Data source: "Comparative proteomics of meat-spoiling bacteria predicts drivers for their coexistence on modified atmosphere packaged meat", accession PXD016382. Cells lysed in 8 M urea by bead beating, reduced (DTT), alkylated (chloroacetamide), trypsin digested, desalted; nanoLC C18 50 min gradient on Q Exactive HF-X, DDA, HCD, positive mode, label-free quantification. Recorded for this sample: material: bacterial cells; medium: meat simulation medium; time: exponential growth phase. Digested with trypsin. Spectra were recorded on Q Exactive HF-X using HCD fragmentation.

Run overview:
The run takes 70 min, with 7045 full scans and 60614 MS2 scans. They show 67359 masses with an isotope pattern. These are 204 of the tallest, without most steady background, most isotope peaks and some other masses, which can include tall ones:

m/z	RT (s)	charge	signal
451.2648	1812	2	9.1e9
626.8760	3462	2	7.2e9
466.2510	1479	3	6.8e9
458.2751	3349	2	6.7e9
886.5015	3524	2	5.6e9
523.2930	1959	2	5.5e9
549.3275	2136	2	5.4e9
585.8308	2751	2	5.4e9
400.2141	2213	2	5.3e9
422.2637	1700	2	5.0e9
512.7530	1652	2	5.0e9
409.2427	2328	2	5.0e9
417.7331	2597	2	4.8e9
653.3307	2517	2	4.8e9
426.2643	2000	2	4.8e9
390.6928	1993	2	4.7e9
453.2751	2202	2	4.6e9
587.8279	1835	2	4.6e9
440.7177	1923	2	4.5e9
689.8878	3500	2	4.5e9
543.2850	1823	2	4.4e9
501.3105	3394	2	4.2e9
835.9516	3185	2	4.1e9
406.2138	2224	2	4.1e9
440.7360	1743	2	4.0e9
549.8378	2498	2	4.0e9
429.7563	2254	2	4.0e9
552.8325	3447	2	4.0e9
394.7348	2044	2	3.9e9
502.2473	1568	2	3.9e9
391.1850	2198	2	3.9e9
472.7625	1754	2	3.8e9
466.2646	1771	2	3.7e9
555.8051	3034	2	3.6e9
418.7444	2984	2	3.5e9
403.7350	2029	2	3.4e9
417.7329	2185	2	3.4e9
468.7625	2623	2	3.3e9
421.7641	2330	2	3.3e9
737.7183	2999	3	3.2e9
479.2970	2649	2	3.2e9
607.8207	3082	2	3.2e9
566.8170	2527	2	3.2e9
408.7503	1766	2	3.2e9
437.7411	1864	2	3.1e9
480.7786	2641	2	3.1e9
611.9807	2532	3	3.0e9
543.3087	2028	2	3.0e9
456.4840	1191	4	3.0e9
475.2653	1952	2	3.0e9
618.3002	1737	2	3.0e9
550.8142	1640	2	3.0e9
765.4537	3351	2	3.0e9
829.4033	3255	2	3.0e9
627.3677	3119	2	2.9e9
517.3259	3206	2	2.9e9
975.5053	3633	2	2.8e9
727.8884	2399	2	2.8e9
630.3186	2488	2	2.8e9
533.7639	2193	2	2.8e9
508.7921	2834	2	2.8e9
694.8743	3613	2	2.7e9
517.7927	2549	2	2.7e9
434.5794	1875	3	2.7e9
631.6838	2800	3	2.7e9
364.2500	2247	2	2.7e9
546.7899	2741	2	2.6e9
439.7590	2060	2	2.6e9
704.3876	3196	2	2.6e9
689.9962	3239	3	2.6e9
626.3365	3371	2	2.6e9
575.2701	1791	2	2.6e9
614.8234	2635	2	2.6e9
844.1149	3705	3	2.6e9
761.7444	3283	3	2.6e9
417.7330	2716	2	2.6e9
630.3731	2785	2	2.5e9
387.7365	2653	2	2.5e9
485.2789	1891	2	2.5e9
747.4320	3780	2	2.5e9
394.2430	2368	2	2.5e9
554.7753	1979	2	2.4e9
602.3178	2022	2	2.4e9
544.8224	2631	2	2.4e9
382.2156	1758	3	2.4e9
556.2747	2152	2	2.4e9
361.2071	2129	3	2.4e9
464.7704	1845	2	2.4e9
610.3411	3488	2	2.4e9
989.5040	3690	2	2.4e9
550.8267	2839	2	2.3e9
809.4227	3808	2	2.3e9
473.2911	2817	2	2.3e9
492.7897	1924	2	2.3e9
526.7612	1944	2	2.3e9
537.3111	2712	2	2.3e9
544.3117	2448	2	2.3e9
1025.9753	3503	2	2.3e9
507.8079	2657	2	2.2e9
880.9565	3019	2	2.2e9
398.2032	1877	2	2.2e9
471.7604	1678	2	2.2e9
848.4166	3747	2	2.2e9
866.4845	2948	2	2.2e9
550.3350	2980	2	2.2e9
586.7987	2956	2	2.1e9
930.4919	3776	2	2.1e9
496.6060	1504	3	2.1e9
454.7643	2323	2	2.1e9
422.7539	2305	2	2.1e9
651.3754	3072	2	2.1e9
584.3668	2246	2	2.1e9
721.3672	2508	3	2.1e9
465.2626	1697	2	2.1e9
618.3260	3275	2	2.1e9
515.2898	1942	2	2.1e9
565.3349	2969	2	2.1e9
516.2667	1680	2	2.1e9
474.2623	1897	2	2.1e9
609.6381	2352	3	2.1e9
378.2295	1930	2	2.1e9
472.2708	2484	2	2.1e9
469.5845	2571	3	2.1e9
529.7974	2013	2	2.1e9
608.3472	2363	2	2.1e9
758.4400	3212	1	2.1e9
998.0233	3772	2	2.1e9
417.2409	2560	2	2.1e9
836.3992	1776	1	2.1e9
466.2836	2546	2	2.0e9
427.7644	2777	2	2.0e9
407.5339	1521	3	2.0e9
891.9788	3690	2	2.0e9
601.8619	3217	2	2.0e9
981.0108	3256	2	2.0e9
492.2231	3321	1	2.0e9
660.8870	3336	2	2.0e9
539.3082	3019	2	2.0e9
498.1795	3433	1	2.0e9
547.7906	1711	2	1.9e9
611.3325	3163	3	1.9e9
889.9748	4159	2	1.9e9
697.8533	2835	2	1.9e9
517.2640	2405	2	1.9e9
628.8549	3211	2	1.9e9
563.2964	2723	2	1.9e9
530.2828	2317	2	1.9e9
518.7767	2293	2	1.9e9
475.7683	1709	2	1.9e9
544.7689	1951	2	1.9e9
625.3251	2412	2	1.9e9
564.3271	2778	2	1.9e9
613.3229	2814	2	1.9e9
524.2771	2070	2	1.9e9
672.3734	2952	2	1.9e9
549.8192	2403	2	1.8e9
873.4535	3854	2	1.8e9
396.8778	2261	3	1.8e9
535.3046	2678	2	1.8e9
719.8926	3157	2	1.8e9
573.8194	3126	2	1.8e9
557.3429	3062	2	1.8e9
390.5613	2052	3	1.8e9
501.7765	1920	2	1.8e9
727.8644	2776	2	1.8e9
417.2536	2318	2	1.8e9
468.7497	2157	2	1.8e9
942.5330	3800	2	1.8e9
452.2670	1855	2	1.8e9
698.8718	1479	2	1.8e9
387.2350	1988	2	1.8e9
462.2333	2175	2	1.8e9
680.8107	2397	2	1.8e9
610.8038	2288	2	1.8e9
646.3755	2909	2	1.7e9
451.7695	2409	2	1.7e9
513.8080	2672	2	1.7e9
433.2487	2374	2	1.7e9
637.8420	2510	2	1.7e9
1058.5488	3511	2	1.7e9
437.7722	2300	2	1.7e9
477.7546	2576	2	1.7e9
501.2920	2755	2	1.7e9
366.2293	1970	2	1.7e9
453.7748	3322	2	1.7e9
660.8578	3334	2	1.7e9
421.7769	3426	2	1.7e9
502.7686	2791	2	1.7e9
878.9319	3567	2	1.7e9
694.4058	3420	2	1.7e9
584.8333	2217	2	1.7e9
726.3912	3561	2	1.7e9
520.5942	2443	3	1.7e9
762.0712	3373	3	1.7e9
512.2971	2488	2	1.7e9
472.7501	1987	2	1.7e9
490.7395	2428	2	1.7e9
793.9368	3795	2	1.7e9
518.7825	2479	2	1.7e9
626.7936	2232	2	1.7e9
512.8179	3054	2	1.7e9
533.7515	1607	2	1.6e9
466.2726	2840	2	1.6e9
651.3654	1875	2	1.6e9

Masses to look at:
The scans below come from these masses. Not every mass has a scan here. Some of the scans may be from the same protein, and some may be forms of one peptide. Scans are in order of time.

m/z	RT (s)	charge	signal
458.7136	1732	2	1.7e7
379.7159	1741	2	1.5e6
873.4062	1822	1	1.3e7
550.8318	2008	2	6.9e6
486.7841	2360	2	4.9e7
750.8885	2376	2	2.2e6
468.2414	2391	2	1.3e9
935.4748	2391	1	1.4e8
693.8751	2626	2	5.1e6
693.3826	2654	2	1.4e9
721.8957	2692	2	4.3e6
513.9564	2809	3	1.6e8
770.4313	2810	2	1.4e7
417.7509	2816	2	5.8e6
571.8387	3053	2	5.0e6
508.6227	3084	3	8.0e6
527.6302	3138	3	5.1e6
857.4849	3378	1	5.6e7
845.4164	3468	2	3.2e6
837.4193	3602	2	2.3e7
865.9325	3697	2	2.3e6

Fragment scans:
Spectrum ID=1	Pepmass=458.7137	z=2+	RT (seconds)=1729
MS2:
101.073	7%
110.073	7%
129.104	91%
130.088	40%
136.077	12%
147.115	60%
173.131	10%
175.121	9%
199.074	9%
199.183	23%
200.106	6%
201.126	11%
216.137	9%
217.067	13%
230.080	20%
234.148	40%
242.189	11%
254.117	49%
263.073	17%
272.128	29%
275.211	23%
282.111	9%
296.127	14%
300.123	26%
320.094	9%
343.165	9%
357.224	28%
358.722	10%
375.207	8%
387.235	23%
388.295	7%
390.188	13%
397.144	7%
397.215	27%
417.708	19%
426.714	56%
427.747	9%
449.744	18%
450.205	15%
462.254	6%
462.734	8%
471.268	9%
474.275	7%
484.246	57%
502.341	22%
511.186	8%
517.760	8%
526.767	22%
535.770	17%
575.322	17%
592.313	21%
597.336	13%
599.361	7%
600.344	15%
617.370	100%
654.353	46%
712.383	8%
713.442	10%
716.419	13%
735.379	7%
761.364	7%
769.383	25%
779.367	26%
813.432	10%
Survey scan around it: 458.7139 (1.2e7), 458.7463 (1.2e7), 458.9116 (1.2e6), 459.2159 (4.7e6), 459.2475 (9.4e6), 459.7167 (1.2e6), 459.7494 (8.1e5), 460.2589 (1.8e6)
Putative peptide: M[+15.9949]N[+0.9840]GLSYSK [99%]
From: Large ribosomal subunit protein bL20 (rplT, A0A9Q3SYG5)
Ion assignments: 129.104: y1-H2O, 130.088: y1-NH3, 136.077: immonium Y, 147.115: y1, 199.074: b2-CH4SO, 216.137: y2-H2O, 234.148: y2, 263.073: b2, 320.094: b3, 397.215: y3, 426.714: precursor-CH4SO^2, 484.246: y4, 597.336: y5, 654.353: y6, 769.383: y7

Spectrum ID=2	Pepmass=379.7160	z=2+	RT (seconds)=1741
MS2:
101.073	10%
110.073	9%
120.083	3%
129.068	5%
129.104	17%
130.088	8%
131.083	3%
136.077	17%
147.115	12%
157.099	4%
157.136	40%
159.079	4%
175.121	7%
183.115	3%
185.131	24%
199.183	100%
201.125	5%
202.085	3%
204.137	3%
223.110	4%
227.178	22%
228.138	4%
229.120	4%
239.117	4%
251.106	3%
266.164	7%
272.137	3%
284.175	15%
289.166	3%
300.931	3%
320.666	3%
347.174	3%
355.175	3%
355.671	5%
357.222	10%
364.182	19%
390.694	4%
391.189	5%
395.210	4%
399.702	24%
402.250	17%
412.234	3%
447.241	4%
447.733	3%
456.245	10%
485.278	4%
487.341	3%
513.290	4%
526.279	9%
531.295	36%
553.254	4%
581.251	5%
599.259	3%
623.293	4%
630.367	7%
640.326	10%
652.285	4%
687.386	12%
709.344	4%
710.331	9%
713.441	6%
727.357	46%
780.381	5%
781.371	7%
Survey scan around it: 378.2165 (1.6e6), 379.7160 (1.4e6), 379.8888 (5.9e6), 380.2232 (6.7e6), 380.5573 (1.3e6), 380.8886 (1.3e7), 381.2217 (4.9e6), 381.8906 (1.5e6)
Putative peptide: AGVELNR [99%]
From: Large ribosomal subunit protein bL20 (rplT, A0A9Q3SYG5)
Ion assignments: 101.073: a2, 129.068: b2, 175.121: y1, 228.138: b3, 272.137: y2-NH3, 289.166: y2, 402.250: y3, 513.290: y4-H2O, 531.295: y4, 630.367: y5, 687.386: y6

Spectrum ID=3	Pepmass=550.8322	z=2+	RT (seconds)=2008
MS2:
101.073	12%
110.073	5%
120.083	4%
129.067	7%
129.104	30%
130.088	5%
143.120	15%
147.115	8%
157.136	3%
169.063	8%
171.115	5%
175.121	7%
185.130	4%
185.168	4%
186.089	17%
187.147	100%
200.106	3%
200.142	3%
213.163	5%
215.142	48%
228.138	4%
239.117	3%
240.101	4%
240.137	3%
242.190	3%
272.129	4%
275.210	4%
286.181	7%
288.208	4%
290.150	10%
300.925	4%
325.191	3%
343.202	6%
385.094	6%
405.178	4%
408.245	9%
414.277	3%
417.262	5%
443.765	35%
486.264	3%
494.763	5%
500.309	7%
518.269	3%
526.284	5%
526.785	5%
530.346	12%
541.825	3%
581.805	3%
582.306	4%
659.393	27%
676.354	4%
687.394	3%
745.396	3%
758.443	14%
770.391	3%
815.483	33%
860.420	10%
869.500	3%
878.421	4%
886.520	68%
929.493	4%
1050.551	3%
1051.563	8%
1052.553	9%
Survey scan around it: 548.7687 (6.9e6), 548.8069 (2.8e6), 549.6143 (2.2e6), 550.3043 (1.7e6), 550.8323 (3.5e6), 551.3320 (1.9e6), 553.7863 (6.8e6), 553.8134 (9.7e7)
Putative peptide: TLAGVELNRK [99%]
From: Large ribosomal subunit protein bL20 (rplT, A0A9Q3SYG5)
Ion assignments: 101.073: AG-CO internal, 129.067: AG internal, 129.104: y1-H2O, 130.088: y1-NH3, 147.115: y1, 157.136: LA-CO internal, 185.130: LA internal, 187.147: a2, 200.142: LN-CO internal, 215.142: b2, 228.138: LN internal, 286.181: b3, 325.191: b4-H2O, 343.202: b4, 408.245: y7^2, 417.262: y3, 443.765: y8^2, 500.309: y9^2, 530.346: y4, 541.825: precursor-H2O^2, 659.393: y5, 815.483: y7, 869.500: y8-NH3, 886.520: y8

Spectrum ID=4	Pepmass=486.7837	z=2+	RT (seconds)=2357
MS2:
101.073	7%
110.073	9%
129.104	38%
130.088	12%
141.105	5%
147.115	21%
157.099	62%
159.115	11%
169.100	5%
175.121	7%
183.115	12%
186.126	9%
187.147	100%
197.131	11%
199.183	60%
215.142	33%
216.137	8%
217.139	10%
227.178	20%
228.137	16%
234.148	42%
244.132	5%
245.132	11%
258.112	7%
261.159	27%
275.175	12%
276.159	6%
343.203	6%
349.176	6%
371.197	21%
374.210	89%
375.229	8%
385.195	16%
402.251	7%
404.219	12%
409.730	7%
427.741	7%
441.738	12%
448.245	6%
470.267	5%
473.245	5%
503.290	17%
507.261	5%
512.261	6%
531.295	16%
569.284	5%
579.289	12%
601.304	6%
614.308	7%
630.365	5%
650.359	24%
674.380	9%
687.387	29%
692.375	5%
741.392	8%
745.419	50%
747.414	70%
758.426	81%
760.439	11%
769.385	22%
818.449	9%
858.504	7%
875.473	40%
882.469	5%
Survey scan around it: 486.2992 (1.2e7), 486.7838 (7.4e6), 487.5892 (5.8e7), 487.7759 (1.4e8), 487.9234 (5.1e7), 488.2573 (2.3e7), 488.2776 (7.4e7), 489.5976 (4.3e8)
Compared with scan 3, the neutral mass is about 128.10 Da lighter. The peaks in common include scan 3's b2 and b4. Moved by the same mass: scan 3's y4 to 402.251 (y3 here), y5 to 531.295 (y4 here), y7 to 687.387 (y6 here), y8 to 758.426 (y7 here).
Putative peptide: TLAGVELNR [99%]
From: Large ribosomal subunit protein bL20 (rplT, A0A9Q3SYG5)
Ion assignments: 175.121: y1, 187.147: a2, 197.131: b2-H2O, 215.142: b2, 228.137: AGV internal, 343.203: b4, 402.251: y3, 427.741: y8-NH3^2, 531.295: y4, 630.365: y5, 687.387: y6, 741.392: y7-NH3, 758.426: y7

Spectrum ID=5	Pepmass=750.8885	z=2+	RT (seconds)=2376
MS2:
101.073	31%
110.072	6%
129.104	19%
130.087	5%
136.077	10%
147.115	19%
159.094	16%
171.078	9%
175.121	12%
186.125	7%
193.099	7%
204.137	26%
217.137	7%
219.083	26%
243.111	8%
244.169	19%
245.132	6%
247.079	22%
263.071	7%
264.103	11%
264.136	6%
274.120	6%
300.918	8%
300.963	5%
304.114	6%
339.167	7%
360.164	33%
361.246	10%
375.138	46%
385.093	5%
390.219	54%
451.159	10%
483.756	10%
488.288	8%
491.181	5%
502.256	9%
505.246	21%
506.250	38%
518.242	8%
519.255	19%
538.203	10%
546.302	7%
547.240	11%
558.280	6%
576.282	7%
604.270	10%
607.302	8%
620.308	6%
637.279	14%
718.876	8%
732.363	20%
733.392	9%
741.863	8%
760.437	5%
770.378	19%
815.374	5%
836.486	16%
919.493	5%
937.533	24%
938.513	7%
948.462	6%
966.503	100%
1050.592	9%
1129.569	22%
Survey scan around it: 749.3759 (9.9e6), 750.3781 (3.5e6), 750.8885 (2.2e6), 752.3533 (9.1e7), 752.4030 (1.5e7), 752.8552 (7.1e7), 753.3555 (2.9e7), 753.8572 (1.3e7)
Putative peptide: STDM[+15.9949]LTSTSTVTIK [90%]
From: Aromatic compounds catabolism protein (C122C_0696, A0A9Q3SY03)
Ion assignments: 129.104: y1-H2O, 130.087: y1-NH3, 147.115: y1, 171.078: b2-H2O, 304.114: b3, 361.246: y3, 451.159: b4, 741.863: precursor-H2O^2, 836.486: y8, 919.493: y9-H2O, 937.533: y9, 1050.592: y10

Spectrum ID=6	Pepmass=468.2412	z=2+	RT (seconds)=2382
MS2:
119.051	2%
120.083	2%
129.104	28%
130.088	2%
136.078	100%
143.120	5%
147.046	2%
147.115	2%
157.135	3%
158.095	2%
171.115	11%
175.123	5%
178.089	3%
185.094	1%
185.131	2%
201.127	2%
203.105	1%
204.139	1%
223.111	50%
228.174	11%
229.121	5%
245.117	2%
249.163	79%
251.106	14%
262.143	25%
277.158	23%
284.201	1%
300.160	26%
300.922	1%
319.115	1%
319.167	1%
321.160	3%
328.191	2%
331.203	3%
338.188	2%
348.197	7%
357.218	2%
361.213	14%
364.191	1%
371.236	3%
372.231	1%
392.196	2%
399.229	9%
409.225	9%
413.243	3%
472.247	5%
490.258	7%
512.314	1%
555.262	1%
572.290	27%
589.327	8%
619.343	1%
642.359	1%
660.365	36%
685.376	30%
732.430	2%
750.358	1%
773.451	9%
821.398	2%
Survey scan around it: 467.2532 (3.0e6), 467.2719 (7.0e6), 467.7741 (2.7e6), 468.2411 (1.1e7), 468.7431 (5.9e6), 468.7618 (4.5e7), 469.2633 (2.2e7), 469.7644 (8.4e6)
Putative peptide: SYLYAYR [95%]
From: Large ribosomal subunit protein bL20 (rplT, A0A9Q3SYG5)
Ion assignments: 136.078: immonium Y, 158.095: y1-NH3, 175.123: y1, 223.111: a2, 251.106: b2, 321.160: y2-NH3, 338.188: y2, 348.197: LYA internal, 364.191: b3, 392.196: y3-NH3, 409.225: y3, 555.262: y4-NH3, 572.290: y4, 685.376: y5

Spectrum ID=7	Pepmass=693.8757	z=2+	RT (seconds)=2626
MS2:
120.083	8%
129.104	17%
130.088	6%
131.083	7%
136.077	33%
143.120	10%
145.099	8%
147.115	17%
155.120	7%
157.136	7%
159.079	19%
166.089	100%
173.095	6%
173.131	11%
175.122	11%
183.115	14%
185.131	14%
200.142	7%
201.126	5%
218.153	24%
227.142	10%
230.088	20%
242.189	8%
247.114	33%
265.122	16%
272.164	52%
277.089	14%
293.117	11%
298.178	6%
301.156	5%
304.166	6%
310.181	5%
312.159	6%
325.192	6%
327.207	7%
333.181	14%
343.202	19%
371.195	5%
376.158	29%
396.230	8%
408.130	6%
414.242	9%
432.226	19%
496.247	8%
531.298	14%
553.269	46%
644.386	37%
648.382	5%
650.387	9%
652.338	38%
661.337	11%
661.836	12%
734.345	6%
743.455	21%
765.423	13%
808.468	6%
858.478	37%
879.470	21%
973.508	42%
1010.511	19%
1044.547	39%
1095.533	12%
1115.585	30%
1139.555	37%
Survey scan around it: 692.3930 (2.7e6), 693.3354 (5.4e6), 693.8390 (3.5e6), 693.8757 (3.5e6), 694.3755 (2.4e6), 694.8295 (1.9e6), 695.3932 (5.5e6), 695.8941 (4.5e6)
Putative peptide: SALAADN[+0.9840]VLVQER [99%]
From: Large ribosomal subunit protein bL20 (rplT, A0A9Q3SYG5)
Ion assignments: 131.083: a2, 159.079: b2, 175.122: y1, 272.164: b3, 304.166: y2, 325.192: b4-H2O, 327.207: ALAA internal, 343.202: b4, 371.195: LAAD internal, 396.230: b5-H2O, 414.242: b5, 432.226: y3, 531.298: y4, 644.386: y5, 743.455: y6, 858.478: y7, 973.508: y8, 1044.547: y9, 1115.585: y10

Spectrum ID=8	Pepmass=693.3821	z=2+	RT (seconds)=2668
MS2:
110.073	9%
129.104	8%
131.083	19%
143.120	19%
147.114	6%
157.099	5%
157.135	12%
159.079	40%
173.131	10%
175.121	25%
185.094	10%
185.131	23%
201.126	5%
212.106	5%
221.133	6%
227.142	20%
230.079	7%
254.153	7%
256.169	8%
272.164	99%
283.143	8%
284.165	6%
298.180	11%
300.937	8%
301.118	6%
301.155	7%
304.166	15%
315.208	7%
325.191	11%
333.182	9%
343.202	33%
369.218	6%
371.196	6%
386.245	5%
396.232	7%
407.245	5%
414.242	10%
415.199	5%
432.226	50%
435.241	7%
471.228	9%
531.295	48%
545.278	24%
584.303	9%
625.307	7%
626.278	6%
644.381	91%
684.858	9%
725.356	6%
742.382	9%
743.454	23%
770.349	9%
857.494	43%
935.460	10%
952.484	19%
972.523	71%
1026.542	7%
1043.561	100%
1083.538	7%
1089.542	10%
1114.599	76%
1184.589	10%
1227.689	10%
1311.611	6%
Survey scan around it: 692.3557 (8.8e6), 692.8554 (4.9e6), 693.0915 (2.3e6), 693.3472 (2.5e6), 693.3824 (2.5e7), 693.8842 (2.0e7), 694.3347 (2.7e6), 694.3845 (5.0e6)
Compared with scan 7, the neutral mass is about 0.99 Da lighter. Shared peaks include that scan's b4, b5, y1, y2, y3, y4, y5 and y6. Shifted by that mass: that scan's y7 to 857.494, y8 to 972.523, y9 to 1043.561, y10 to 1114.599.
Putative peptide: SALAADNVLVQER [99%]
From: Large ribosomal subunit protein bL20 (rplT, A0A9Q3SYG5)
Ion assignments: 131.083: a2, 157.135: AL-CO internal, 159.079: b2, 175.121: y1, 185.131: AL internal, 230.079: DN internal, 254.153: b3-H2O, 256.169: ALA internal, 272.164: b3, 301.118: ADN internal, 304.166: y2, 315.208: a4, 325.191: b4-H2O, 343.202: b4, 371.196: LAAD internal, 386.245: a5, 396.232: b5-H2O, 414.242: b5, 415.199: y3-NH3, 432.226: y3, 531.295: y4, 625.307: b7-H2O, 644.381: y5, 725.356: b8-NH3, 742.382: b8, 743.454: y6, 857.494: y7, 972.523: y8, 1026.542: y9-NH3, 1043.561: y9, 1114.599: y10, 1227.689: y11

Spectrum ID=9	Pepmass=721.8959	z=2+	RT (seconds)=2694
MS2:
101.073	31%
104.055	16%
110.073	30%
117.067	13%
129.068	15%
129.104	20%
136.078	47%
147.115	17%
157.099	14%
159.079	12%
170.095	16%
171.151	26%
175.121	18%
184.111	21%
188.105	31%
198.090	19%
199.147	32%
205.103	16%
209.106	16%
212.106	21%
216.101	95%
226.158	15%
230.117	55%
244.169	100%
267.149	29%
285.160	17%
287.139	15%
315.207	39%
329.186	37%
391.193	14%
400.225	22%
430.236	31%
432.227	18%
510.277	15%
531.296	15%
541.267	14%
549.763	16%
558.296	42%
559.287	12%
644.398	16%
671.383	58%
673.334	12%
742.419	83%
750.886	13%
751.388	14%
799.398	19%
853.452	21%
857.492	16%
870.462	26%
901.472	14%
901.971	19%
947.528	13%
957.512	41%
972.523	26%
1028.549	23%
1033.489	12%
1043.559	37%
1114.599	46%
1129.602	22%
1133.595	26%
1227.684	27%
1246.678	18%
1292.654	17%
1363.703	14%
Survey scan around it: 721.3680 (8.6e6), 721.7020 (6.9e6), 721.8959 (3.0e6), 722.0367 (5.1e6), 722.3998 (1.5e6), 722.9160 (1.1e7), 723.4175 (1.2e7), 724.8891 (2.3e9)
Relative to scan 8, this peptide measures about 57.03 Da heavier. Recurring here: that scan's y1, y3, y4, y7, y8, y9, y10 and y11. Shifted by that mass: scan 8's b2 to 216.101, b3 to 329.186, b4 to 400.225, b8 to 799.398.
Putative peptide: [+57.0215]-SALAADNVLVQER [70%]
From: Large ribosomal subunit protein bL20 (rplT, A0A9Q3SYG5), if the peptide is right
Ion assignments: 101.073: immonium Q, 117.067: a1, 175.121: y1, 188.105: a2, 198.090: b2-H2O, 216.101: b2, 287.139: y2-NH3, 329.186: b3, 400.225: b4, 432.227: y3, 531.296: y4, 799.398: b8, 857.492: y7, 972.523: y8, 1043.559: y9, 1114.599: y10, 1227.684: y11

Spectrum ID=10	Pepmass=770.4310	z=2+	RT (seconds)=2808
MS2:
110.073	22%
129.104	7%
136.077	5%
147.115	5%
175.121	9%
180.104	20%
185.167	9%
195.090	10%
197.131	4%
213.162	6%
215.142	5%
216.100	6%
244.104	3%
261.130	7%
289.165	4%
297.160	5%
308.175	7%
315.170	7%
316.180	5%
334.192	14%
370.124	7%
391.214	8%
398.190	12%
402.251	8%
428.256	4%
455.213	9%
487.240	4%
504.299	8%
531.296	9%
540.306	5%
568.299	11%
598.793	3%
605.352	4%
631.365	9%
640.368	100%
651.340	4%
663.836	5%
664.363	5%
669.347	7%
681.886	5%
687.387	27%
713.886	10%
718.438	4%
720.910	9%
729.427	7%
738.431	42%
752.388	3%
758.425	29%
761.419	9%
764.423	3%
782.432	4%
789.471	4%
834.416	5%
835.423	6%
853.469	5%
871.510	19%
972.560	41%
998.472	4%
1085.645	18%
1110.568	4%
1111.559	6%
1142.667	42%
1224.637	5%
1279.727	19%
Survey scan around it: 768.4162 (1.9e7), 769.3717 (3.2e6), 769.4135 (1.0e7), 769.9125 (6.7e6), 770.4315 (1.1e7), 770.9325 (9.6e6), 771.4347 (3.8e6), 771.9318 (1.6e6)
Relative to scan 4, the neutral mass is about 567.29 Da heavier. Recurring here: scan 4's y1, y3, y4, y6 and y7. Shifted by that mass: scan 4's b2 to 782.432 (b7 here).
Putative peptide: LM[+15.9949]HGLTLAGVELNR [99%]
From: Large ribosomal subunit protein bL20 (rplT, A0A9Q3SYG5)
Ion assignments: 110.073: immonium H, 175.121: y1, 195.090: HG internal, 197.131: b2-CH4SO, 215.142: LT internal, 261.130: b2, 289.165: y2, 308.175: HGL internal, 334.192: b3-CH4SO, 391.214: b4-CH4SO, 398.190: b3, 402.251: y3, 455.213: b4, 504.299: b5-CH4SO, 531.296: y4, 540.306: a5, 568.299: b5, 605.352: b6-CH4SO, 631.365: y12-H2O^2, 640.368: y12^2, 651.340: b6-H2O, 669.347: b6, 681.886: y13-CH4SO^2, 687.387: y6, 713.886: y13^2, 718.438: b7-CH4SO, 738.431: precursor-CH4SO^2, 758.425: y7, 761.419: precursor-H2O^2, 764.423: b7-H2O, 782.432: b7, 789.471: b8-CH4SO, 853.469: b8, 871.510: y8, 972.560: y9, 1085.645: y10, 1142.667: y11, 1279.727: y12

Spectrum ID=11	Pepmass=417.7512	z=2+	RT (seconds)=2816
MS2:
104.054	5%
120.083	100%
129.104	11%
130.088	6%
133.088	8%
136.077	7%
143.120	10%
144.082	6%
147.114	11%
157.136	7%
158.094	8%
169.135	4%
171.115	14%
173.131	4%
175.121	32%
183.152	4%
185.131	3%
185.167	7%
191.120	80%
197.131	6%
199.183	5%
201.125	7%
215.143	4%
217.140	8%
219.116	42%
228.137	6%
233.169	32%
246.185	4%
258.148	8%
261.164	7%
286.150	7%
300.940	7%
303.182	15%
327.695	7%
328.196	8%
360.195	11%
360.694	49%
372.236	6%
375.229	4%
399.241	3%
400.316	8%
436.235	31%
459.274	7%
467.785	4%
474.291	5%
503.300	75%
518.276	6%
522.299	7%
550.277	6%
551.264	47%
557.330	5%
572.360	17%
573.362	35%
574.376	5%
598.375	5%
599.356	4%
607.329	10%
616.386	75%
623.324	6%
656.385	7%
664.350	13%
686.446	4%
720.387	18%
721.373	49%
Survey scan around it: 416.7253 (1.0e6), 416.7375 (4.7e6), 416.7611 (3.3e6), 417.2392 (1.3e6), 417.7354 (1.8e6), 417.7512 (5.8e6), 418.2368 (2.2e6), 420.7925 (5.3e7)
Putative peptide: AFIQTVR [90%]
From: N-(5'-phosphoribosyl)anthranilate isomerase (trpF, A0A2X0QW50, Brochothrix thermosphacta)
Ion assignments: 120.083: immonium F, 158.094: y1-NH3, 173.131: TV-CO internal, 175.121: y1, 191.120: a2, 201.125: TV internal, 219.116: b2, 233.169: FI-CO internal, 261.164: FI internal, 503.300: y4, 598.375: y5-H2O, 599.356: y5-NH3, 616.386: y5

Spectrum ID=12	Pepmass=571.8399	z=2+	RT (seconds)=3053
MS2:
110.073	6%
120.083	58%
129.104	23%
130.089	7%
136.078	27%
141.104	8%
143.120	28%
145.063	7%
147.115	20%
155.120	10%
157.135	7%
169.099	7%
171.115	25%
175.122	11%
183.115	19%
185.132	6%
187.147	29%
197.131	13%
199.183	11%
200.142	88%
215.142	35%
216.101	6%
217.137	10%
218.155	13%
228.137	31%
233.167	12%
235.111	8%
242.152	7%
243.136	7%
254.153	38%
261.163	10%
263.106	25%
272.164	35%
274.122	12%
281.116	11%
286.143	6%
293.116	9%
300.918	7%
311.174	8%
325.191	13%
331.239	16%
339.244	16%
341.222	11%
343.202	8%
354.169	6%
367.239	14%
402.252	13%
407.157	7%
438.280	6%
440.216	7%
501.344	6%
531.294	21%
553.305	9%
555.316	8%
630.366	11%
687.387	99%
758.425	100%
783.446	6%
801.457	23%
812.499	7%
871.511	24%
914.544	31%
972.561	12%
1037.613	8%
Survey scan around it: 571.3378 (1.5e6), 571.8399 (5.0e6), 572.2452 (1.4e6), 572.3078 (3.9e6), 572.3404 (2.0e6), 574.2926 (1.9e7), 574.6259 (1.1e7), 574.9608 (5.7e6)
Compared with scan 4, this peptide measures about 170.11 Da heavier. Shared peaks include scan 4's y1, y3, y4, y5, y6 and y7.
Putative peptide: GLTLAGVELNR [99%]
From: Large ribosomal subunit protein bL20 (rplT, A0A9Q3SYG5)
Ion assignments: 143.120: a2, 171.115: b2, 175.122: y1, 228.137: AGV internal, 242.152: LAG internal, 254.153: b3-H2O, 272.164: b3, 286.143: GVE internal, 341.222: LAGV internal, 343.202: TLAG internal, 367.239: b4-H2O, 402.252: y3, 438.280: b5-H2O, 531.294: y4, 630.366: y5, 687.387: y6, 758.425: y7, 871.511: y8, 972.561: y9

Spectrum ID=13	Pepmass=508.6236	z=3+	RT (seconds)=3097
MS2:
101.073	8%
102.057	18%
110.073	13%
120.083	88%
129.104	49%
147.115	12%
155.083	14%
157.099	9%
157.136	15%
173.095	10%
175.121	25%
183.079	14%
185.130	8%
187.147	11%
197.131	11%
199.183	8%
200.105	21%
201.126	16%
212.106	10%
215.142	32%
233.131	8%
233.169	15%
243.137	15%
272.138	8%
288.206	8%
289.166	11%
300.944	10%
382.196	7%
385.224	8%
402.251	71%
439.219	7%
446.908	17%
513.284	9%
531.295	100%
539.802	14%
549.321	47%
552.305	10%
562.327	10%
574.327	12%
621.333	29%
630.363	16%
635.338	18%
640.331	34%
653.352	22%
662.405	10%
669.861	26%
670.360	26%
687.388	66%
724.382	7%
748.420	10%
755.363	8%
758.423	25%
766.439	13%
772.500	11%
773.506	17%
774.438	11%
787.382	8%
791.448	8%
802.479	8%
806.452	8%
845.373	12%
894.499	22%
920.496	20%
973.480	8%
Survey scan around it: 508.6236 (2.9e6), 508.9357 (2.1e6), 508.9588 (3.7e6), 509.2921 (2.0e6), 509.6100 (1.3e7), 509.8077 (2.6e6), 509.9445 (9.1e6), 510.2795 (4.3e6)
Relative to scan 10, the neutral mass is about 16.00 Da lighter. The peaks in common include that scan's y1, y2, y3, y4, y6 and y7. Shifted by that mass: that scan's b3 to 382.196, b4 to 439.219, b5 to 552.305, b6 to 653.352, b7 to 766.439.
Putative peptide: LMHGLTLAGVELNR [99%]
From: Large ribosomal subunit protein bL20 (rplT, A0A9Q3SYG5)
Ion assignments: 102.057: immonium E, 110.073: immonium H, 175.121: y1, 272.138: y2-NH3, 289.166: y2, 382.196: b3, 385.224: y3-NH3, 402.251: y3, 439.219: b4, 513.284: y4-H2O, 531.295: y4, 552.305: b5, 630.363: y5, 635.338: b6-H2O, 653.352: b6, 670.360: y6-NH3, 687.388: y6, 758.423: y7, 766.439: b7, 894.499: b9

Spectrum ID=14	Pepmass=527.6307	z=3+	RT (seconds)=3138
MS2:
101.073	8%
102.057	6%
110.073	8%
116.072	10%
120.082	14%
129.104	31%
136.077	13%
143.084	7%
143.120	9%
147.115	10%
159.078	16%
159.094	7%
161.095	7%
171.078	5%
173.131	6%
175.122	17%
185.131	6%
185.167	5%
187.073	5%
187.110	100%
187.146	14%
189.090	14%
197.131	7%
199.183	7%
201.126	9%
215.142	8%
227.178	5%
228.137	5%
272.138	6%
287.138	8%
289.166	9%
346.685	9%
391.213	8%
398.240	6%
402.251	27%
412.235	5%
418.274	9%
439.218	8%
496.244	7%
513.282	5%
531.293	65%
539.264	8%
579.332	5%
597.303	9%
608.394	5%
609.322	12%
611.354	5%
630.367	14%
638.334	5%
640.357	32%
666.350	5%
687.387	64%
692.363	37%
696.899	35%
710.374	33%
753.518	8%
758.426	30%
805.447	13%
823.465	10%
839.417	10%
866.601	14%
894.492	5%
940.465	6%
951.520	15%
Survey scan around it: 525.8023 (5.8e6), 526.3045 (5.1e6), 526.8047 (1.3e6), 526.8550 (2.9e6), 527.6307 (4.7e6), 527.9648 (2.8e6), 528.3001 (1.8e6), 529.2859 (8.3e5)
Putative peptide: [+57.0215]-LMHGLTLAGVELNR [40%]; alternatively LMH[+57.0215]GLTLAGVELNR [20%]; alternatively LM[+57.0215]HGLTLAGVELNR [10%]
From: Large ribosomal subunit protein bL20 (rplT, A0A9Q3SYG5), if the peptide is right
Ion assignments, assuming the first: 102.057: immonium E, 110.073: immonium H, 143.120: a1, 175.122: y1, 185.131: LA internal, 187.146: LT-CO internal, 197.131: LT-H2O internal, 215.142: LT internal, 228.137: LN internal, 272.138: y2-NH3, 289.166: y2, 346.685: b6-H2O^2, 402.251: y3, 412.235: b7^2, 439.218: b3, 496.244: b4, 513.282: y4-H2O, 531.293: y4, 609.322: b5, 630.367: y5, 687.387: y6, 692.363: b6-H2O, 710.374: b6, 758.426: y7, 805.447: b7-H2O, 823.465: b7, 894.492: b8, 951.520: b9

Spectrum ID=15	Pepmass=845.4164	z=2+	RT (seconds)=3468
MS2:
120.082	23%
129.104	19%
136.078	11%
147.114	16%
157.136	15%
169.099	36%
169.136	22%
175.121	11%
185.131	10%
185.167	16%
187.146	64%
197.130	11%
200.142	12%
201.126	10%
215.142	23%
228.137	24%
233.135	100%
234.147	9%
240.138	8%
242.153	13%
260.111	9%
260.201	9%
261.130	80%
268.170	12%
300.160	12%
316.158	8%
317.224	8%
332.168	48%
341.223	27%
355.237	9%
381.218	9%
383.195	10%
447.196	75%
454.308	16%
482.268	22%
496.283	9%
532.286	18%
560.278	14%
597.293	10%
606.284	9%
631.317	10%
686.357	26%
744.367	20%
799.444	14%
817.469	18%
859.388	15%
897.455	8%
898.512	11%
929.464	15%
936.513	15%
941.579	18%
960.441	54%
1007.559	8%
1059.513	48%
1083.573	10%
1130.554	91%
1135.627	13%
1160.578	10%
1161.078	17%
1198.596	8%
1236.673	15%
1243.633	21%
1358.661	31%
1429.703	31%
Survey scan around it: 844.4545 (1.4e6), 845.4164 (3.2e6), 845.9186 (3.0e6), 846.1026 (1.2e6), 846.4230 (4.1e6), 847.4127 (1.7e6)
Putative peptide: M[+15.9949]LADIAVTDFDTFSK [99%]
From: Large ribosomal subunit protein bL20 (rplT, A0A9Q3SYG5)
Ion assignments: 120.082: immonium F, 129.104: y1-H2O, 147.114: y1, 157.136: LA-CO internal, 185.131: LA internal, 197.130: b2-CH4SO, 201.126: VT internal, 233.135: a2, 234.147: y2, 261.130: b2, 268.170: b3-CH4SO, 300.160: LAD internal, 332.168: b3, 381.218: y3, 383.195: b4-CH4SO, 447.196: b4, 482.268: y4, 496.283: b5-CH4SO, 532.286: a5, 560.278: b5, 597.293: y5, 631.317: b6, 744.367: y6, 859.388: y7, 960.441: y8, 1059.513: y9, 1130.554: y10, 1243.633: y11, 1358.661: y12, 1429.703: y13
Likely co-fragmented peptide: NILLTGAASGIGFSQLK (2+, m/z 845.49): 228.137: b2, 260.201: y2, 341.223: b3, 454.308: b4, 898.512: b10, 1007.559: y10, 1135.627: y12, 1236.673: y13

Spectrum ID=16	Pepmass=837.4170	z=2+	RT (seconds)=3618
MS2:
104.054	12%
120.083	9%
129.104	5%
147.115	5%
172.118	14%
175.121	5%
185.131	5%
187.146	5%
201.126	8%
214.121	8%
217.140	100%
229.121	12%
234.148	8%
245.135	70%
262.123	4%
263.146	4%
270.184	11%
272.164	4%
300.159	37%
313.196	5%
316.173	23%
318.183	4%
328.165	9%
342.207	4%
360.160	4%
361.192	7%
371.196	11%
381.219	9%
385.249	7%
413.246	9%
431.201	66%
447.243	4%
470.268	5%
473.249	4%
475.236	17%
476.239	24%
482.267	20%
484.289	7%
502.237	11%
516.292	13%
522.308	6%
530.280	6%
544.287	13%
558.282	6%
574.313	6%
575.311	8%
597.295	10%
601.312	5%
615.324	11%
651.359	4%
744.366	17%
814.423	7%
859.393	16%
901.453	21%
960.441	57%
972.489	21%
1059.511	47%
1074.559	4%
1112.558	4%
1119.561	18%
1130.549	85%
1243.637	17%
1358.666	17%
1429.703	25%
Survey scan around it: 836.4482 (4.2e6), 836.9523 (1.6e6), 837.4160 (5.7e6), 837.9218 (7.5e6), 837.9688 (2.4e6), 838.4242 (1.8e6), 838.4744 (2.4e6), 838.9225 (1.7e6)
Against scan 15, this peptide measures about 16.00 Da lighter. Recurring here: scan 15's y6, y7, y8, y9, y10, y11, y12 and y13. Moved by the same mass: that scan's b2 to 245.135, b3 to 316.173, b4 to 431.201, b5 to 544.287, b6 to 615.324.
Putative peptide: MLADIAVTDFDTFSK [99%]
From: Large ribosomal subunit protein bL20 (rplT, A0A9Q3SYG5)
Ion assignments: 104.054: immonium M, 120.083: immonium F, 129.104: y1-H2O, 147.115: y1, 185.131: LA internal, 201.126: VT internal, 217.140: a2, 229.121: DI internal, 234.148: y2, 245.135: b2, 272.164: AVT internal, 300.159: LAD internal, 316.173: b3, 371.196: ADIA internal, 381.219: y3, 385.249: IAVT internal, 413.246: LADI internal, 431.201: b4, 482.267: y4, 516.292: a5, 544.287: b5, 597.295: y5, 615.324: b6, 744.366: y6, 859.393: y7, 960.441: y8, 1059.511: y9, 1130.549: y10, 1243.637: y11, 1358.666: y12, 1429.703: y13

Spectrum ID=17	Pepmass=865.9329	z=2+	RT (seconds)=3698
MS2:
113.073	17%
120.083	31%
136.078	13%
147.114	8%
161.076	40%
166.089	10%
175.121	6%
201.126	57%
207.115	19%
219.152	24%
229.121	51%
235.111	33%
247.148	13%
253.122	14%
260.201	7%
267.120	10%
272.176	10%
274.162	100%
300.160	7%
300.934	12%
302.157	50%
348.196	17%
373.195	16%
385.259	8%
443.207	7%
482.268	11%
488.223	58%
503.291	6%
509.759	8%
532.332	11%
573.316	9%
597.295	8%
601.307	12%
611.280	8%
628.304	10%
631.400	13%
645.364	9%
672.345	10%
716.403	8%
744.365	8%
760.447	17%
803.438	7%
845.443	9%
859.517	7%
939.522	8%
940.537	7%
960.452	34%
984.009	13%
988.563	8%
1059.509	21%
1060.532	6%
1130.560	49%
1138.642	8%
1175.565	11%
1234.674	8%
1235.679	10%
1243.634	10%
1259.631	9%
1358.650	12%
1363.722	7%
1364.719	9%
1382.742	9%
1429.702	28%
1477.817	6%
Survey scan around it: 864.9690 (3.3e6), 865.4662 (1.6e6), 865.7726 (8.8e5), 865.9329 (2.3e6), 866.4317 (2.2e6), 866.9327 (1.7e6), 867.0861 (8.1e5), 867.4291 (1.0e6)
Compared with scan 16, this peptide measures about 57.03 Da heavier. The peaks in common include scan 16's y5, y6, y8, y9, y10, y11, y12 and y13. Moved by the same mass: scan 16's b3 to 373.195, b4 to 488.223, b5 to 601.307, b6 to 672.345.
Putative peptide: [+57.0215]-MLADIAVTDFDTFSK [65%]; alternatively M[+57.0215]LADIAVTDFDTFSK [5%]
From: Large ribosomal subunit protein bL20 (rplT, A0A9Q3SYG5), if the peptide is right
Ion assignments, assuming the first: 120.083: immonium F, 147.114: y1, 161.076: a1, 274.162: a2, 300.160: LAD internal, 302.157: b2, 373.195: b3, 482.268: y4, 488.223: b4, 573.316: a5, 597.295: y5, 601.307: b5, 672.345: b6, 744.365: y6, 960.452: y8, 1059.509: y9, 1130.560: y10, 1243.634: y11, 1358.650: y12, 1429.702: y13

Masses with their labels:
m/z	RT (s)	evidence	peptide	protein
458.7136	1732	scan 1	M[+15.9949]N[+0.9840]GLSYSK	rplT
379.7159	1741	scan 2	AGVELNR	rplT
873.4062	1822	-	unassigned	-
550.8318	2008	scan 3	TLAGVELNRK	rplT
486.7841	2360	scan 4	TLAGVELNR	rplT
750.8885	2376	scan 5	STDM[+15.9949]LTSTSTVTIK	Aromatic compounds catabolism protein (A0A9Q3SY03)
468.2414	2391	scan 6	SYLYAYR	rplT
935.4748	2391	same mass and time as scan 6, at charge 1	SYLYAYR	rplT
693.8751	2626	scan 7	SALAADN[+0.9840]VLVQER	rplT
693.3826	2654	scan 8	SALAADNVLVQER	rplT
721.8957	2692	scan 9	[+57.0215]-SALAADNVLVQER (uncertain)	rplT, if the peptide is right
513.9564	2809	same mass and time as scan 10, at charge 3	LM[+15.9949]HGLTLAGVELNR	rplT
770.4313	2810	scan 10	LM[+15.9949]HGLTLAGVELNR	rplT
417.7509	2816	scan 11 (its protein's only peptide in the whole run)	AFIQTVR	trpF (rests on one peptide)
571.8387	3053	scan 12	GLTLAGVELNR	rplT
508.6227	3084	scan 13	LMHGLTLAGVELNR	rplT
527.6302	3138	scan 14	[+57.0215]-LMHGLTLAGVELNR (only a guess)	rplT, if the peptide is right
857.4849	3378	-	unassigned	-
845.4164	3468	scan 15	M[+15.9949]LADIAVTDFDTFSK	rplT
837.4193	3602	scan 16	MLADIAVTDFDTFSK	rplT
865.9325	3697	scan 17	[+57.0215]-MLADIAVTDFDTFSK (uncertain)	rplT, if the peptide is right

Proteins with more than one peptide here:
- Scans 1, 2, 3, 4, 6, 7, 8, 10, 12, 13, 15 and 16: 9 peptides of Large ribosomal subunit protein bL20 (rplT, A0A9Q3SYG5). These scans cover residues 41-47, 70-107 and 114-126 of its 139 residues. Scans 9, 14 and 17 may belong here too.